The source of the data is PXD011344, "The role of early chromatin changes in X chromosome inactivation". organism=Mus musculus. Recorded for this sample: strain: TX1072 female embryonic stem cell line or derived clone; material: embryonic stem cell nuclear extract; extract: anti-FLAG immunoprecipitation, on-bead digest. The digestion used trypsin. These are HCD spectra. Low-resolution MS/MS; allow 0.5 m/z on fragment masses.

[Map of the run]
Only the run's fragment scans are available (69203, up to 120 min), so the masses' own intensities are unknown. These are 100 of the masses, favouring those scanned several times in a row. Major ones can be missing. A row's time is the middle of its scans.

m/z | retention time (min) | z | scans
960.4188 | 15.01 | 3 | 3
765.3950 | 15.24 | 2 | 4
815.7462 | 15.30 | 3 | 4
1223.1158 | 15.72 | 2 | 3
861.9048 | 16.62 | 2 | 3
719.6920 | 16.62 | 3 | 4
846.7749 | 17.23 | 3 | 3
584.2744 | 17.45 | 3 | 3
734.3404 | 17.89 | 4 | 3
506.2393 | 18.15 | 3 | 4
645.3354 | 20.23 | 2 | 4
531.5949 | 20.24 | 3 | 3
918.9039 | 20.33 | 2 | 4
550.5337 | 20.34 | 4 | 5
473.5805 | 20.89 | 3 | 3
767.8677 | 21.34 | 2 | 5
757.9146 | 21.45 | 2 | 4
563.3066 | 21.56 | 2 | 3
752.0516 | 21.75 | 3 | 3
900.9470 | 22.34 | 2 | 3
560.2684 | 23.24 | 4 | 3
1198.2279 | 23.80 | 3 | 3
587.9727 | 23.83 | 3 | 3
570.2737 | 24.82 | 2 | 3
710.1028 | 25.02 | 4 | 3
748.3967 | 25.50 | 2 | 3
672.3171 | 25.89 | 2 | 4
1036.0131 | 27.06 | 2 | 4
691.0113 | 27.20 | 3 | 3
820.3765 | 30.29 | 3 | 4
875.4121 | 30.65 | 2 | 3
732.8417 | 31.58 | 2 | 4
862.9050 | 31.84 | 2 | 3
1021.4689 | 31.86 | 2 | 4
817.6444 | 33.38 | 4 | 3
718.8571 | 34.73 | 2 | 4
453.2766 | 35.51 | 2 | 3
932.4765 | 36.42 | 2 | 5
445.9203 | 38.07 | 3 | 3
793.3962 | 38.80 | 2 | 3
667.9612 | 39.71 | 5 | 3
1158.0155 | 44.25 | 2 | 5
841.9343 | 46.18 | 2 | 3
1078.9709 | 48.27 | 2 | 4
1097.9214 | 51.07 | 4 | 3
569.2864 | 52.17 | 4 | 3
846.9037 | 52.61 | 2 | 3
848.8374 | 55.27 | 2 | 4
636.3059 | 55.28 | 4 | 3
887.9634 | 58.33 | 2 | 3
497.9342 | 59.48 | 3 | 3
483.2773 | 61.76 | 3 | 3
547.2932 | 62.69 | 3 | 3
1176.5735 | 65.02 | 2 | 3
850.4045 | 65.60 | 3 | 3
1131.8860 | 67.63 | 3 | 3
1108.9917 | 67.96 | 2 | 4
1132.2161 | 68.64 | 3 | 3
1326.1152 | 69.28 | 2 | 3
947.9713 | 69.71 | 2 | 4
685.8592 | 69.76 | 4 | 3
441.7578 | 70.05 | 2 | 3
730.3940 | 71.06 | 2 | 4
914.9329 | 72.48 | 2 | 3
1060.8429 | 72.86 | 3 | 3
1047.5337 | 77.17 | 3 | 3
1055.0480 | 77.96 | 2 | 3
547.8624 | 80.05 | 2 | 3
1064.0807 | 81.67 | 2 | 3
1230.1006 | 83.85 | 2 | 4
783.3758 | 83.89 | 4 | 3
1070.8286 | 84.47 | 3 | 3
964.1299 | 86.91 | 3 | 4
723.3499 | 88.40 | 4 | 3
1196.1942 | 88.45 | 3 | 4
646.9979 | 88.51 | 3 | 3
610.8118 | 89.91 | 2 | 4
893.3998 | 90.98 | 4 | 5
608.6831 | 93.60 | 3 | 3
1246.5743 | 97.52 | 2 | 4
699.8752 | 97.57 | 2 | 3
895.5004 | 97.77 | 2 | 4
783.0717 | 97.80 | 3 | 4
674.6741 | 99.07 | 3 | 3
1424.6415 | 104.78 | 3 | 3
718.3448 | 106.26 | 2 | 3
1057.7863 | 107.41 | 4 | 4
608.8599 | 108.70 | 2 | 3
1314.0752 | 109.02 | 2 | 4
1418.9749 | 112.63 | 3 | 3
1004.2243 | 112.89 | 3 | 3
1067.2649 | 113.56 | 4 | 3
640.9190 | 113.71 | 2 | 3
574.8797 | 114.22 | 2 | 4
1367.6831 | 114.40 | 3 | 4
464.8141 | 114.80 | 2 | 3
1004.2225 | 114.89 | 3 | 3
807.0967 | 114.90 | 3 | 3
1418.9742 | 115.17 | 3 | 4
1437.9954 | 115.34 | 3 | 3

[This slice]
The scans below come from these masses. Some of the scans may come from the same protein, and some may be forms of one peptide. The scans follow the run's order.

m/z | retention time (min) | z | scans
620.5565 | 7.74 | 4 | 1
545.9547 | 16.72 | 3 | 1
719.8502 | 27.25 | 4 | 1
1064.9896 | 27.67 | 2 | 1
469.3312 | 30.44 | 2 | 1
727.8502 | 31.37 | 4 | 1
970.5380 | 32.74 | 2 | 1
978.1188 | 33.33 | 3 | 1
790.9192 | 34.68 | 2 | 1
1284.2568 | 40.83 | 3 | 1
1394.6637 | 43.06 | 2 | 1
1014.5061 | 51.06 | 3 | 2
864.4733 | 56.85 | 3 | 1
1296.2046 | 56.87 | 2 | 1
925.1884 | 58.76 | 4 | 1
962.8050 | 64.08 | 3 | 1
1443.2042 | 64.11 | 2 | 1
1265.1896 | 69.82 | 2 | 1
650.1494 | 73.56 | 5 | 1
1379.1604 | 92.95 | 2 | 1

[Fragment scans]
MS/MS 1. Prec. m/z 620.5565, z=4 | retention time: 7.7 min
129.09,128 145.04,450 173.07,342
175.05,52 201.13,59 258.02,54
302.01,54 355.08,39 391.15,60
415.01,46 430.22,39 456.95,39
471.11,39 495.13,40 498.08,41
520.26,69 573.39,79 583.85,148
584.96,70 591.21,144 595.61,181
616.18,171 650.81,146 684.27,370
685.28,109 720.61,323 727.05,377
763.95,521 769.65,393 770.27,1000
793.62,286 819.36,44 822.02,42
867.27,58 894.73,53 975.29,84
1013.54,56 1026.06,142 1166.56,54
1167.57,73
Peak labels: 145.04 a2, 173.07 b2, 175.05 y1, 302.01 b3, 391.15 y3, 430.22 b4, 520.26 y4, 583.85 y10 2+, 591.21 y5, 616.18 parent-H2O 4+, 684.27 y18 3+, 727.05 y19 3+, 793.62 y21 3+, 819.36 y7, 822.02 b15-H2O 2+, 975.29 y17 2+, 1166.56 y10, 1167.57 b11-H2O
Best candidate: TAEQTSEGRPKKPSYVEAESER [confident]
Protein: Protein cordon-bleu (Cobl, Q5NBX1)

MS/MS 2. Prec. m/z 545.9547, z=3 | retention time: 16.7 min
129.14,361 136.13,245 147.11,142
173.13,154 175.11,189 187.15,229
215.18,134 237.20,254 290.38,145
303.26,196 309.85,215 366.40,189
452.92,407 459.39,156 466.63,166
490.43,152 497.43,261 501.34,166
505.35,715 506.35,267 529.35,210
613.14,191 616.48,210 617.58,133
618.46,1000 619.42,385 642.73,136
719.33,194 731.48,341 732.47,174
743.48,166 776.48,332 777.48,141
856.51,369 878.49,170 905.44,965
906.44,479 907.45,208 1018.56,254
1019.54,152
Peak labels: 129.14 a1 or y1-H2O, 147.11 y1, 303.26 y2, 309.85 y5 2+, 366.40 y6 2+, 459.39 y8 2+, 497.43 b14 3+, 505.35 y4, 506.35 y4 isotope, 529.35 b5, 616.48 b6, 618.46 y5, 619.42 y5 isotope, 719.33 b7, 731.48 y6, 732.47 y6 isotope, 776.48 b8, 777.48 b8 isotope, 905.44 b9, 906.44 b9 isotope, 1018.56 b10, 1019.54 b10 isotope
Best candidate: RSLATSCGEILSDRK [confident]
Protein: Protein Shroom2 (Shroom2, A2ALU4)

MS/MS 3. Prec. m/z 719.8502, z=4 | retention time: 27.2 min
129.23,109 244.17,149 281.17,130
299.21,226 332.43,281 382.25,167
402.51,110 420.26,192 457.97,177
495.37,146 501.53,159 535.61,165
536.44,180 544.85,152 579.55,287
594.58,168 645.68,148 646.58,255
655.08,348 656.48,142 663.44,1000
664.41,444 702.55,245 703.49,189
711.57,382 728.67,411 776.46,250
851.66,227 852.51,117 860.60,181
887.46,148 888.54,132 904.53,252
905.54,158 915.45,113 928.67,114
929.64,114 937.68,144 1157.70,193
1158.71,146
Peak labels: 129.23 y1-H2O, 244.17 y2, 332.43 y7 2+, 420.26 y4-H2O, 495.37 y5, 579.55 y12 2+, 655.08 b12 2+, 663.44 y7, 664.41 y7 isotope, 711.57 b13 2+, 728.67 y15 2+, 776.46 y8, 851.66 b16-H2O 2+, 860.60 b16 2+, 887.46 y9-NH3, 904.53 y9, 905.54 y9 isotope, 915.45 b8-NH3, 928.67 b18-H2O 2+, 929.64 y19 2+, 937.68 b18 2+, 1157.70 y12, 1158.71 y12 isotope
Best candidate: QHEHGTNQSSVCLPSNPGVQLPAGGHPK [fairly confident]
Protein: Protein cordon-bleu (Cobl, Q5NBX1)

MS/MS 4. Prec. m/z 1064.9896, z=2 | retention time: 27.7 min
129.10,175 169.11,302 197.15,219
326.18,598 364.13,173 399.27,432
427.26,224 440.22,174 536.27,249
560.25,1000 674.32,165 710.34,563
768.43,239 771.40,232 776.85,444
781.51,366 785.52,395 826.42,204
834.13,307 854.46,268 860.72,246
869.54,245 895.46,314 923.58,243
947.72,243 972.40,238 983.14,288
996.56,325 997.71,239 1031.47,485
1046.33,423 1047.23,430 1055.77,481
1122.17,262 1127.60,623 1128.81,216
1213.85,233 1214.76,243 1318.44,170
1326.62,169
Peak labels: 129.10 a1, 364.13 y3, 399.27 b3, 560.25 y5, 674.32 y6, 710.34 b6, 781.51 b7, 785.52 b14 2+, 834.13 b15 2+, 895.46 b8, 996.56 b9, 997.71 b9 isotope, 1046.33 y9, 1055.77 parent-H2O 2+, 1326.62 b12
Best candidate: RNQPTLANTSENENPVETD [confident]
Protein: Protein cordon-bleu (Cobl, Q5NBX1)

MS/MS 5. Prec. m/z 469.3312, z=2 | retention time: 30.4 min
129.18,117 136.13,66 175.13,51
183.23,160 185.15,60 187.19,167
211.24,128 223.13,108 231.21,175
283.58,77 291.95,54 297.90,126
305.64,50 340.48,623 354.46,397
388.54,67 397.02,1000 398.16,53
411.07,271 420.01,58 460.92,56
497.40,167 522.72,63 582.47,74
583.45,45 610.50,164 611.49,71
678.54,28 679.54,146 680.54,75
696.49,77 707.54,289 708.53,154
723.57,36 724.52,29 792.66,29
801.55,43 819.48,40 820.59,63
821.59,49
Peak labels: 231.21 y2, 297.90 b5 2+, 354.46 b6 2+, 411.07 b7 2+, 497.40 b4, 679.54 a6, 707.54 b6, 708.53 b6 isotope, 792.66 a7, 820.59 b7
Best candidate: LRKVPLLV [fairly confident]
Protein: Protein cordon-bleu (Cobl, Q5NBX1)

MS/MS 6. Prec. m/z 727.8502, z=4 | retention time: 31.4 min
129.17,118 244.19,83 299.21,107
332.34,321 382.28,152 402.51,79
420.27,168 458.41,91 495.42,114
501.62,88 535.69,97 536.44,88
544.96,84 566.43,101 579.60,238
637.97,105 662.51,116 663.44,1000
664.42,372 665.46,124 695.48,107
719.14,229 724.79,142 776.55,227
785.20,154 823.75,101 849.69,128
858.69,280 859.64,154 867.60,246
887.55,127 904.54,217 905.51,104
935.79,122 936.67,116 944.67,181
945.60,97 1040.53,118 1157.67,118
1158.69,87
Peak labels: 129.17 y1-H2O, 244.19 y2, 332.34 y7 2+, 402.51 b7 2+, 420.27 y4-H2O, 495.42 y5, 566.43 y6, 579.60 y12 2+, 663.44 y7, 664.42 y7 isotope, 776.55 y8, 785.20 y16 2+, 867.60 b16-H2O 2+, 887.55 y9-NH3, 904.54 y9, 905.51 y9 isotope, 944.67 b18-H2O 2+, 1157.67 y12, 1158.69 y12 isotope
Best candidate: QHEHGTNQSSVC[+31.9898]LPSNPGVQLPAGGHPK [doubtful]
Protein: Protein cordon-bleu (Cobl, Q5NBX1), if the peptide is right

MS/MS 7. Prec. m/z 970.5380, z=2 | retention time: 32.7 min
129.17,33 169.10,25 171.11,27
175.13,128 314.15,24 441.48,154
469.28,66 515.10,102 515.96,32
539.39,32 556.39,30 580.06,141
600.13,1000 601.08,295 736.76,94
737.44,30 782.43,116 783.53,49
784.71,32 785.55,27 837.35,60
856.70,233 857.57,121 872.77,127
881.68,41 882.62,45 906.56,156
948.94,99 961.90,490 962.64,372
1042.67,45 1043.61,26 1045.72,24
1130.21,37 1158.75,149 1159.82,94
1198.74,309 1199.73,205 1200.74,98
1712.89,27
Peak labels: 169.10 a2, 175.13 y1, 314.15 y2-NH3, 441.48 y3-H2O or a5, 469.28 b5, 539.39 y4-NH3, 556.39 y4, 580.06 y9 2+, 736.76 y12 2+, 782.43 b8, 783.53 b8 isotope, 837.35 y14 2+, 872.77 y15 2+, 961.90 parent-H2O 2+, 1045.72 y8, 1158.75 y9, 1159.82 y9 isotope
Best candidate: VPASNPTDITFLKPQRR [fairly confident]
Protein: Protein cordon-bleu (Cobl, Q5NBX1)

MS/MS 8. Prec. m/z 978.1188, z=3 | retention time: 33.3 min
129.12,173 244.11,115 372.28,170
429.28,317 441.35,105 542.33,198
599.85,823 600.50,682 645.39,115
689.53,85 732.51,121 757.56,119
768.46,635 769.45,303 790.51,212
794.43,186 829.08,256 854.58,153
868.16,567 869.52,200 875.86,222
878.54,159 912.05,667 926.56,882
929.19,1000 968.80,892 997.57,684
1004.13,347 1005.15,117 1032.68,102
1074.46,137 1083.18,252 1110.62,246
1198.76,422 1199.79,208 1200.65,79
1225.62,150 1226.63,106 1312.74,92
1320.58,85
Peak labels: 129.12 y1-H2O, 372.28 y3, 429.28 y4, 441.35 b4-H2O, 542.33 y5, 645.39 b5, 689.53 b12 2+, 732.51 b6, 768.46 y7, 769.45 y7 isotope, 790.51 b14 2+, 854.58 b15 2+, 868.16 y24 3+, 869.52 y8, 912.05 b16 2+, 926.56 y9, 929.19 y18 2+, 968.80 b17 2+, 997.57 y10, 1004.13 b18 2+, 1032.68 b19 2+, 1074.46 b20-NH3 2+ or b20-H2O 2+, 1083.18 b20 2+, 1110.62 y11, 1225.62 y12, 1226.63 y12 isotope, 1320.58 b11
Best candidate: SKDKWSTDQEDGSDQDLAGTPELGPQK [confident]
Protein: Protein cordon-bleu (Cobl, Q5NBX1)

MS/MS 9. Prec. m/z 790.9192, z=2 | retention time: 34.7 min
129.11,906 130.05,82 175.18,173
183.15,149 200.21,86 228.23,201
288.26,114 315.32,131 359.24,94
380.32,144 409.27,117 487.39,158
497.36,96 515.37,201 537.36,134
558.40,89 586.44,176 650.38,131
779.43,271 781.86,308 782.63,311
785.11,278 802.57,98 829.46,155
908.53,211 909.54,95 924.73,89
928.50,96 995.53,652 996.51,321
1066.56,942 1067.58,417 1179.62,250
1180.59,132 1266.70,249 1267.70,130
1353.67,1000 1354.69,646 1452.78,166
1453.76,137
Peak labels: 175.18 y1, 200.21 a2, 228.23 b2, 315.32 b3, 409.27 y3, 487.39 a5, 497.36 b5-H2O, 515.37 b5, 537.36 y4, 558.40 a6, 586.44 b6, 650.38 y5, 779.43 y6, 781.86 parent-H2O 2+, 802.57 b8, 908.53 y7, 909.54 y7 isotope, 995.53 y8, 996.51 y8 isotope, 1066.56 y9, 1067.58 y9 isotope, 1179.62 y10, 1180.59 y10 isotope, 1266.70 y11, 1267.70 y11 isotope, 1353.67 y12, 1354.69 y12 isotope, 1452.78 y13, 1453.76 y13 isotope
Best candidate: KVSSLASEELQSFR [confident]
Protein: Protein cordon-bleu (Cobl, Q5NBX1)

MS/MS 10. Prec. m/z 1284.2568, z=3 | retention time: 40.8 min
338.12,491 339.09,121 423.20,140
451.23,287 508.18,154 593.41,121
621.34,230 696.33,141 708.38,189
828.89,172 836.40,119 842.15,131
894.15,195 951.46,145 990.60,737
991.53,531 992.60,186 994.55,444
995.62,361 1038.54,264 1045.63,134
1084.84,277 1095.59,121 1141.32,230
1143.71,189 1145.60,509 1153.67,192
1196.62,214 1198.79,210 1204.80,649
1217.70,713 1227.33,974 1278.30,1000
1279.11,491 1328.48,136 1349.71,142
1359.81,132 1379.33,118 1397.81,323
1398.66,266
Peak labels: 338.12 b3, 423.20 a4, 451.23 b4, 508.18 b5, 621.34 b6, 696.33 y6, 708.38 b7, 836.40 b9, 951.46 b10, 994.55 y9, 1038.54 b11, 1084.84 b23 2+ or b34 3+, 1095.59 y10, 1141.32 b24 2+, 1143.71 y23 2+, 1153.67 b12, 1196.62 y11, 1198.79 b25 2+, 1217.70 y37 3+, 1227.33 b26 2+, 1278.30 parent-H2O 3+, 1328.48 b28 2+, 1349.71 y27 2+, 1398.66 y13
Best candidate: AEHLGLSGADSDEDPAKSASGGDLN[+0.9840]GCVTTPNSPSLHSR [doubtful] / AEHLGLSGADSDEDPAKSASGGDLNGCVTTPNSPSLHSR at M+1 [doubtful]
The extra dalton could be deamidation or an isotope peak.
Protein: Protein cordon-bleu (Cobl, Q5NBX1), if the peptide is right

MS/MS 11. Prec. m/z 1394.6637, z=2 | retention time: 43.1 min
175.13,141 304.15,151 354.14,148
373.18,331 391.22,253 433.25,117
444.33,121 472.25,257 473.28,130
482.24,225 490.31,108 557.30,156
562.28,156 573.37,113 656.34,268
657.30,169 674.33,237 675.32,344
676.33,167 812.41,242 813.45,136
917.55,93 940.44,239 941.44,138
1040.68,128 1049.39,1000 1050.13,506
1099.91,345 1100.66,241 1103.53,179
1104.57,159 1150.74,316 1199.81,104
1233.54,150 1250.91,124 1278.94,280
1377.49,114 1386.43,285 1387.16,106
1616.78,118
Peak labels: 175.13 y1, 304.15 y2, 373.18 b4-H2O, 391.22 b4, 433.25 y3, 472.25 b5-H2O, 490.31 b5, 562.28 y4, 573.37 b6-H2O, 674.33 b7-H2O, 675.32 y5, 676.33 y5 isotope, 812.41 y6, 813.45 y6 isotope, 917.55 b9, 940.44 y8, 941.44 y8 isotope, 1049.39 y18 2+, 1099.91 y19 2+, 1103.53 y9, 1104.57 y9 isotope, 1199.81 y21 2+, 1386.43 parent-NH3 2+
Best candidate: AAFTVTTPQQQPASQEYGAHLEEER [confident]
Protein: Protein cordon-bleu (Cobl, Q5NBX1)

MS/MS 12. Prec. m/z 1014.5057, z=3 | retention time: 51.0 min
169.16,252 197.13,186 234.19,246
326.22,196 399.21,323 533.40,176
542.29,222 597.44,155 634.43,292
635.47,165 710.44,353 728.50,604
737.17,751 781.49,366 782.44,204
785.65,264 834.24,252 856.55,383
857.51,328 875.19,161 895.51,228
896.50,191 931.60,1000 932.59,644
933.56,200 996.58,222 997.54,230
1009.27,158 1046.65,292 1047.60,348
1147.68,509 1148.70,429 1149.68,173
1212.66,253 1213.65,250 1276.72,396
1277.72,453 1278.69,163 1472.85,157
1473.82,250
Relative to scan 4, this peptide measures about 912.53 Da heavier. The peaks in common include scan 4's b3, b6, b7, b8, b9, b14 2+ and b15 2+. Shifted by that mass: scan 4's y3 to 1276.72 (y12 here), y5 to 1472.85 (y14 here).
Peak labels: 234.19 y2, 399.21 b3, 533.40 y5, 542.29 b10 2+, 597.44 b5, 634.43 y6, 710.44 b6, 728.50 b13 2+, 737.17 y14 2+, 781.49 b7, 782.44 b7 isotope, 785.65 b14 2+, 834.24 b15 2+, 895.51 b8, 931.60 y9, 932.59 y9 isotope, 996.58 b9, 1046.65 y10, 1147.68 y11, 1148.70 y11 isotope, 1212.66 b11, 1276.72 y12, 1472.85 y14
Best candidate: RNQPTLANTSENENPVETDPTVTSLVSK [confident]
Protein: Protein cordon-bleu (Cobl, Q5NBX1)

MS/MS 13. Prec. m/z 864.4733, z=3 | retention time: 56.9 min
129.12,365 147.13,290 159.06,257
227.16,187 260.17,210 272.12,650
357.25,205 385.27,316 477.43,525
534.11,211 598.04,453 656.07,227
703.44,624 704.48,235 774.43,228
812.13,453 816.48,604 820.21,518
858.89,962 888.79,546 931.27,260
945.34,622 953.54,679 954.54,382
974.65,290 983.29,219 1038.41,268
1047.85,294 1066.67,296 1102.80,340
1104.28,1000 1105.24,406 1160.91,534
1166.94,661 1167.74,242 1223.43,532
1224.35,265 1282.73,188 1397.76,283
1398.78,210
Peak labels: 129.12 y1-H2O, 147.13 y1, 159.06 b2, 260.17 y2, 272.12 b3, 357.25 a4, 385.27 b4, 477.43 y8 2+, 534.11 y9 2+, 598.04 y10 2+, 703.44 y6, 704.48 y6 isotope, 774.43 y19 3+, 812.13 y20 3+, 816.48 y7, 820.21 b14 2+, 858.89 parent-H2O 3+, 888.79 b15 2+, 945.34 b16 2+, 953.54 y8, 954.54 y8 isotope, 983.29 y16 2+, 1038.41 b18 2+, 1047.85 y17 2+, 1066.67 y9, 1102.80 b19 2+, 1104.28 y18 2+, 1160.91 y19 2+, 1166.94 b20 2+, 1223.43 b21 2+, 1282.73 b11, 1397.76 b12, 1398.78 b12 isotope
Best candidate: SALIIEQRELEDKIHLGEEQLK [confident]
Protein: Protein Shroom2 (Shroom2, A2ALU4)

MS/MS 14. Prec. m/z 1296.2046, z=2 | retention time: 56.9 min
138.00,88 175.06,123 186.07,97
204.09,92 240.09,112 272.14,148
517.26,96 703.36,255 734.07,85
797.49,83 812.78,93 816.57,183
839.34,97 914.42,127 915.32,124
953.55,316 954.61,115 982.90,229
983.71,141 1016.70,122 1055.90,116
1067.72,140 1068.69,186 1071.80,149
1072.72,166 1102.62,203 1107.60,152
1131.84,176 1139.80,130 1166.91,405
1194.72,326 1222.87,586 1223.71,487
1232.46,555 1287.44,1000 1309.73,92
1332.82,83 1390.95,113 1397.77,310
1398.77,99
Same neutral mass as scan 13, at another charge and at about the same time. The peaks in common include that scan's b3, b12, b19 2+, b20 2+, y6, y7 and y8.
Peak labels: 272.14 b3, 517.26 y4, 703.36 y6, 816.57 y7, 953.55 y8, 954.61 y8 isotope, 1102.62 b19 2+, 1166.91 b20 2+, 1194.72 y10, 1287.44 parent-H2O 2+, 1309.73 y11, 1397.77 b12, 1398.77 b12 isotope
Best candidate: SALIIEQRELEDKIHLGEEQLK [confident]
Protein: Protein Shroom2 (Shroom2, A2ALU4)

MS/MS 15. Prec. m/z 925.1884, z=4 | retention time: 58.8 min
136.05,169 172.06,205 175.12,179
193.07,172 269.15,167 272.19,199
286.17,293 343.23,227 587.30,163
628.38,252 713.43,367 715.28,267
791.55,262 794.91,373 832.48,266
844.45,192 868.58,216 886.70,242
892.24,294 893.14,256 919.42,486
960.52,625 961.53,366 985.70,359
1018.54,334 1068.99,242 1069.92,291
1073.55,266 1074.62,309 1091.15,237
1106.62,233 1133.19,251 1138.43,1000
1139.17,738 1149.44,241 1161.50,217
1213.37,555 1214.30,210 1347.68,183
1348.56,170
Peak labels: 136.05 imm. Y, 172.06 b2, 175.12 y1, 269.15 b3-NH3, 286.17 b3, 713.43 y6-H2O, 832.48 y7, 960.52 y9, 961.53 y9 isotope, 1073.55 y10, 1091.15 y19-H2O 2+, 1138.43 y30 3+, 1213.37 y21 2+
Best candidate: NGNPNGEGLPHWPEYDEKEGYLQIGATTQQAQR [fairly confident]
Protein: Carboxylic ester hydrolase (Ces1b, D3Z5G7)

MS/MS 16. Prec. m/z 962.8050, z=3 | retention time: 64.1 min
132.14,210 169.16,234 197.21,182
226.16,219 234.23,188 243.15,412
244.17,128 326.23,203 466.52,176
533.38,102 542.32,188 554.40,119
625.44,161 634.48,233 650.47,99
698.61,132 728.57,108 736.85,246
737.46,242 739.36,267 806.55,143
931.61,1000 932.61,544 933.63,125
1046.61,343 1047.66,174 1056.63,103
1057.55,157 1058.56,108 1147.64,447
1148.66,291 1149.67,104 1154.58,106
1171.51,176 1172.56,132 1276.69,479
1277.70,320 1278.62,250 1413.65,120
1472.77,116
Peak labels: 226.16 b2-NH3, 234.23 y2, 243.15 b2, 466.52 y9 2+, 533.38 y5, 554.40 b5, 625.44 b6, 634.48 y6, 650.47 b12 2+, 698.61 b13-H2O 2+, 736.85 y14 2+, 739.36 b7, 931.61 y9, 932.61 y9 isotope, 1046.61 y10, 1047.66 y10 isotope, 1056.63 b10, 1147.64 y11, 1148.66 y11 isotope, 1276.69 y12, 1277.70 y12 isotope, 1413.65 b13, 1472.77 y14
Best candidate: NQPTLANTSENENPVETDPTVTSLVSK at M+1 [fairly confident]
Protein: Protein cordon-bleu (Cobl, Q5NBX1)

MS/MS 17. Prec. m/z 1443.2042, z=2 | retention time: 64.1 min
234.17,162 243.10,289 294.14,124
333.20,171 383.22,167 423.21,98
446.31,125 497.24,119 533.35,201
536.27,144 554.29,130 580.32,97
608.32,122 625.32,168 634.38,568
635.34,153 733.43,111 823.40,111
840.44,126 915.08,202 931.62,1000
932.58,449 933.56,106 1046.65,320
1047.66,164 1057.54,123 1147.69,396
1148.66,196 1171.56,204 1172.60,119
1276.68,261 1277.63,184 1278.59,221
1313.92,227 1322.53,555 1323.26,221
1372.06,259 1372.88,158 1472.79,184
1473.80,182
Relative to scan 12, the neutral mass is about 156.10 Da lighter. Shared peaks include that scan's y2, y5, y6, y9, y10, y11, y12 and y14. Moved by the same mass: that scan's b3 to 243.10 (b2 here), b6 to 554.29 (b5 here), b7 to 625.32 (b6 here), b9 to 840.44 (b8 here).
Peak labels: 234.17 y2, 243.10 b2, 333.20 y3, 423.21 b4-H2O, 446.31 y4, 533.35 y5, 536.27 b5-H2O, 554.29 b5, 608.32 b6-NH3, 625.32 b6, 634.38 y6, 635.34 y6 isotope, 733.43 y7, 823.40 b8-NH3, 840.44 b8, 931.62 y9, 932.58 y9 isotope, 1046.65 y10, 1047.66 y10 isotope, 1147.69 y11, 1148.66 y11 isotope, 1276.68 y12, 1277.63 y12 isotope, 1322.53 y25 2+, 1472.79 y14, 1473.80 y14 isotope
Best candidate: NQPTLANTSENENPVETDPTVTSLVSK [confident]
Protein: Protein cordon-bleu (Cobl, Q5NBX1)

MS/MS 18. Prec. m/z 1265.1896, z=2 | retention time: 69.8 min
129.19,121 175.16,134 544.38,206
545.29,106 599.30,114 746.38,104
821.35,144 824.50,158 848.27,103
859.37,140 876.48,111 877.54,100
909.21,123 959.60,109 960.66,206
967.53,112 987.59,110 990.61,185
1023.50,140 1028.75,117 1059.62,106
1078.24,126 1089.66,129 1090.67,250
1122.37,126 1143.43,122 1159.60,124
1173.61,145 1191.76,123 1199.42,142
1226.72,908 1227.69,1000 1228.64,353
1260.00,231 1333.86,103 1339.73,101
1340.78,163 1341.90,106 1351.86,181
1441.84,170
Peak labels: 175.16 y1, 544.38 y4, 746.38 b7-NH3, 859.37 b8-NH3, 876.48 b8, 990.61 b9, 1089.66 b10, 1173.61 b11-NH3, 1226.72 y11, 1339.73 y12
Best candidate: AQGLYETINVTIPAGIQTDQKIR [fairly confident]
Protein: DnaJ homolog subfamily A member 3, mitochondrial (Dnaja3, Q99M87)

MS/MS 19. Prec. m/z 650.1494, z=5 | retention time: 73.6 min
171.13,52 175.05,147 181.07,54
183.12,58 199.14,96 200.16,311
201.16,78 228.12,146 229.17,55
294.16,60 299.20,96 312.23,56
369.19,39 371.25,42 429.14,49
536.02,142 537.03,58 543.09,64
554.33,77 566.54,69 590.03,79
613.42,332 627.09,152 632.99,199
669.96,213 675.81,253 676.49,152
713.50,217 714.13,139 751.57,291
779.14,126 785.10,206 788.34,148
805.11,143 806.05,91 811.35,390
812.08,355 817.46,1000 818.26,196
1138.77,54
Peak labels: 171.13 b2, 175.05 y1, 294.16 y2-H2O, 312.23 y2, 554.33 y4, 613.42 b6 or y10 2+, 669.96 y11 2+, 713.50 y12 2+ or a7, 812.08 y21 3+ or y14-H2O 2+
Best candidate: GLSIIEKAEGDLIHQSQSLKDLISDLEHR at M+2 [leaning]
Protein: Tripartite motif-containing protein 6 (Trim6, Q8BGE7), if the peptide is right

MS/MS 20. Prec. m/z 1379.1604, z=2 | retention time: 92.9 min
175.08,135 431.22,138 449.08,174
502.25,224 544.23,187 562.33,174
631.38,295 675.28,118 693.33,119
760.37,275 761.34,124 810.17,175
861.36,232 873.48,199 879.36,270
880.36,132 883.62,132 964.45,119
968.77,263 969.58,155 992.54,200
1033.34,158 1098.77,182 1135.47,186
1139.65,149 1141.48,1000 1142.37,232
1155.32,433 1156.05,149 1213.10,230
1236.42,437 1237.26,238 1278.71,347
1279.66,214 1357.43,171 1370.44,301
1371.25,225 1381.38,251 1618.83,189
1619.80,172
Peak labels: 175.08 a2 or y1, 431.22 y3 or b4-H2O, 449.08 b4, 502.25 y4, 544.23 b5-H2O, 562.33 b5, 631.38 y5, 675.28 b6-H2O, 693.33 b6, 760.37 y6, 761.34 y6 isotope, 810.17 y13 2+, 861.36 b8-H2O, 873.48 y7, 879.36 b8, 880.36 b8 isotope, 883.62 y14 2+, 964.45 a9, 968.77 y16 2+, 992.54 b9, 1033.34 y17 2+, 1098.77 y18 2+, 1139.65 b10, 1155.32 y19 2+, 1236.42 b11, 1237.26 b11 isotope, 1278.71 y10, 1279.66 y10 isotope, 1370.44 parent-H2O 2+, 1618.83 y13, 1619.80 y13 isotope
Best candidate: TTMDLMEGIFPKDEYLLEEAQQR [confident]
Protein: Protein Shroom2 (Shroom2, A2ALU4)

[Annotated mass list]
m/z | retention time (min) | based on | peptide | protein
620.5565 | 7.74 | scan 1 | TAEQTSEGRPKKPSYVEAESER | Cobl
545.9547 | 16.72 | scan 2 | RSLATSCGEILSDRK | Shroom2
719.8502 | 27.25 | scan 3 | QHEHGTNQSSVCLPSNPGVQLPAGGHPK | Cobl
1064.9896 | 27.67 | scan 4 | RNQPTLANTSENENPVETD | Cobl
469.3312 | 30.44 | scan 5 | LRKVPLLV | Cobl
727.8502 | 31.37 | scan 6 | QHEHGTNQSSVC[+31.9898]LPSNPGVQLPAGGHPK (only a guess) | Cobl, if the peptide is right
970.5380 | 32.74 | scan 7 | VPASNPTDITFLKPQRR | Cobl
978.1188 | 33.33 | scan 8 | SKDKWSTDQEDGSDQDLAGTPELGPQK | Cobl
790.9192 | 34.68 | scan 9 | KVSSLASEELQSFR | Cobl
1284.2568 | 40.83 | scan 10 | AEHLGLSGADSDEDPAKSASGGDLN[+0.9840]GCVTTPNSPSLHSR (only a guess) | Cobl, if the peptide is right
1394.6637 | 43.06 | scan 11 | AAFTVTTPQQQPASQEYGAHLEEER | Cobl
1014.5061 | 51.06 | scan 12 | RNQPTLANTSENENPVETDPTVTSLVSK | Cobl
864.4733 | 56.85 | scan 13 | SALIIEQRELEDKIHLGEEQLK | Shroom2
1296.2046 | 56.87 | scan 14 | SALIIEQRELEDKIHLGEEQLK | Shroom2
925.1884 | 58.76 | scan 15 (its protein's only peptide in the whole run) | NGNPNGEGLPHWPEYDEKEGYLQIGATTQQAQR | Ces1b (rests on one peptide)
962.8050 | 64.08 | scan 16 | NQPTLANTSENENPVETDPTVTSLVSK at M+1 | Cobl
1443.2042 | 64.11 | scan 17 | NQPTLANTSENENPVETDPTVTSLVSK | Cobl
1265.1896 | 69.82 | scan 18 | AQGLYETINVTIPAGIQTDQKIR | Dnaja3
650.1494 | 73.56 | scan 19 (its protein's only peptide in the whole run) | GLSIIEKAEGDLIHQSQSLKDLISDLEHR at M+2 (uncertain) | Trim6, if the peptide is right (rests on one peptide)
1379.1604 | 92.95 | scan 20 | TTMDLMEGIFPKDEYLLEEAQQR | Shroom2

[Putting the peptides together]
- Scans 1, 3, 4, 5, 7, 8, 9, 11, 12, 16 and 17: 10 peptides of Protein cordon-bleu (Cobl, Q5NBX1). These scans cover residues 503-529, 685-712, 886-910, 923-939, 1000-1027, 1205-1226, 1244-1257 and 1330-1337 of its 1337 residues. Scans 6 and 10 may belong here too.
- Scans 2, 13, 14 and 20: 3 peptides of Protein Shroom2 (Shroom2, A2ALU4). These scans cover residues 880-894, 1210-1232 and 1448-1469 of its 1481 residues.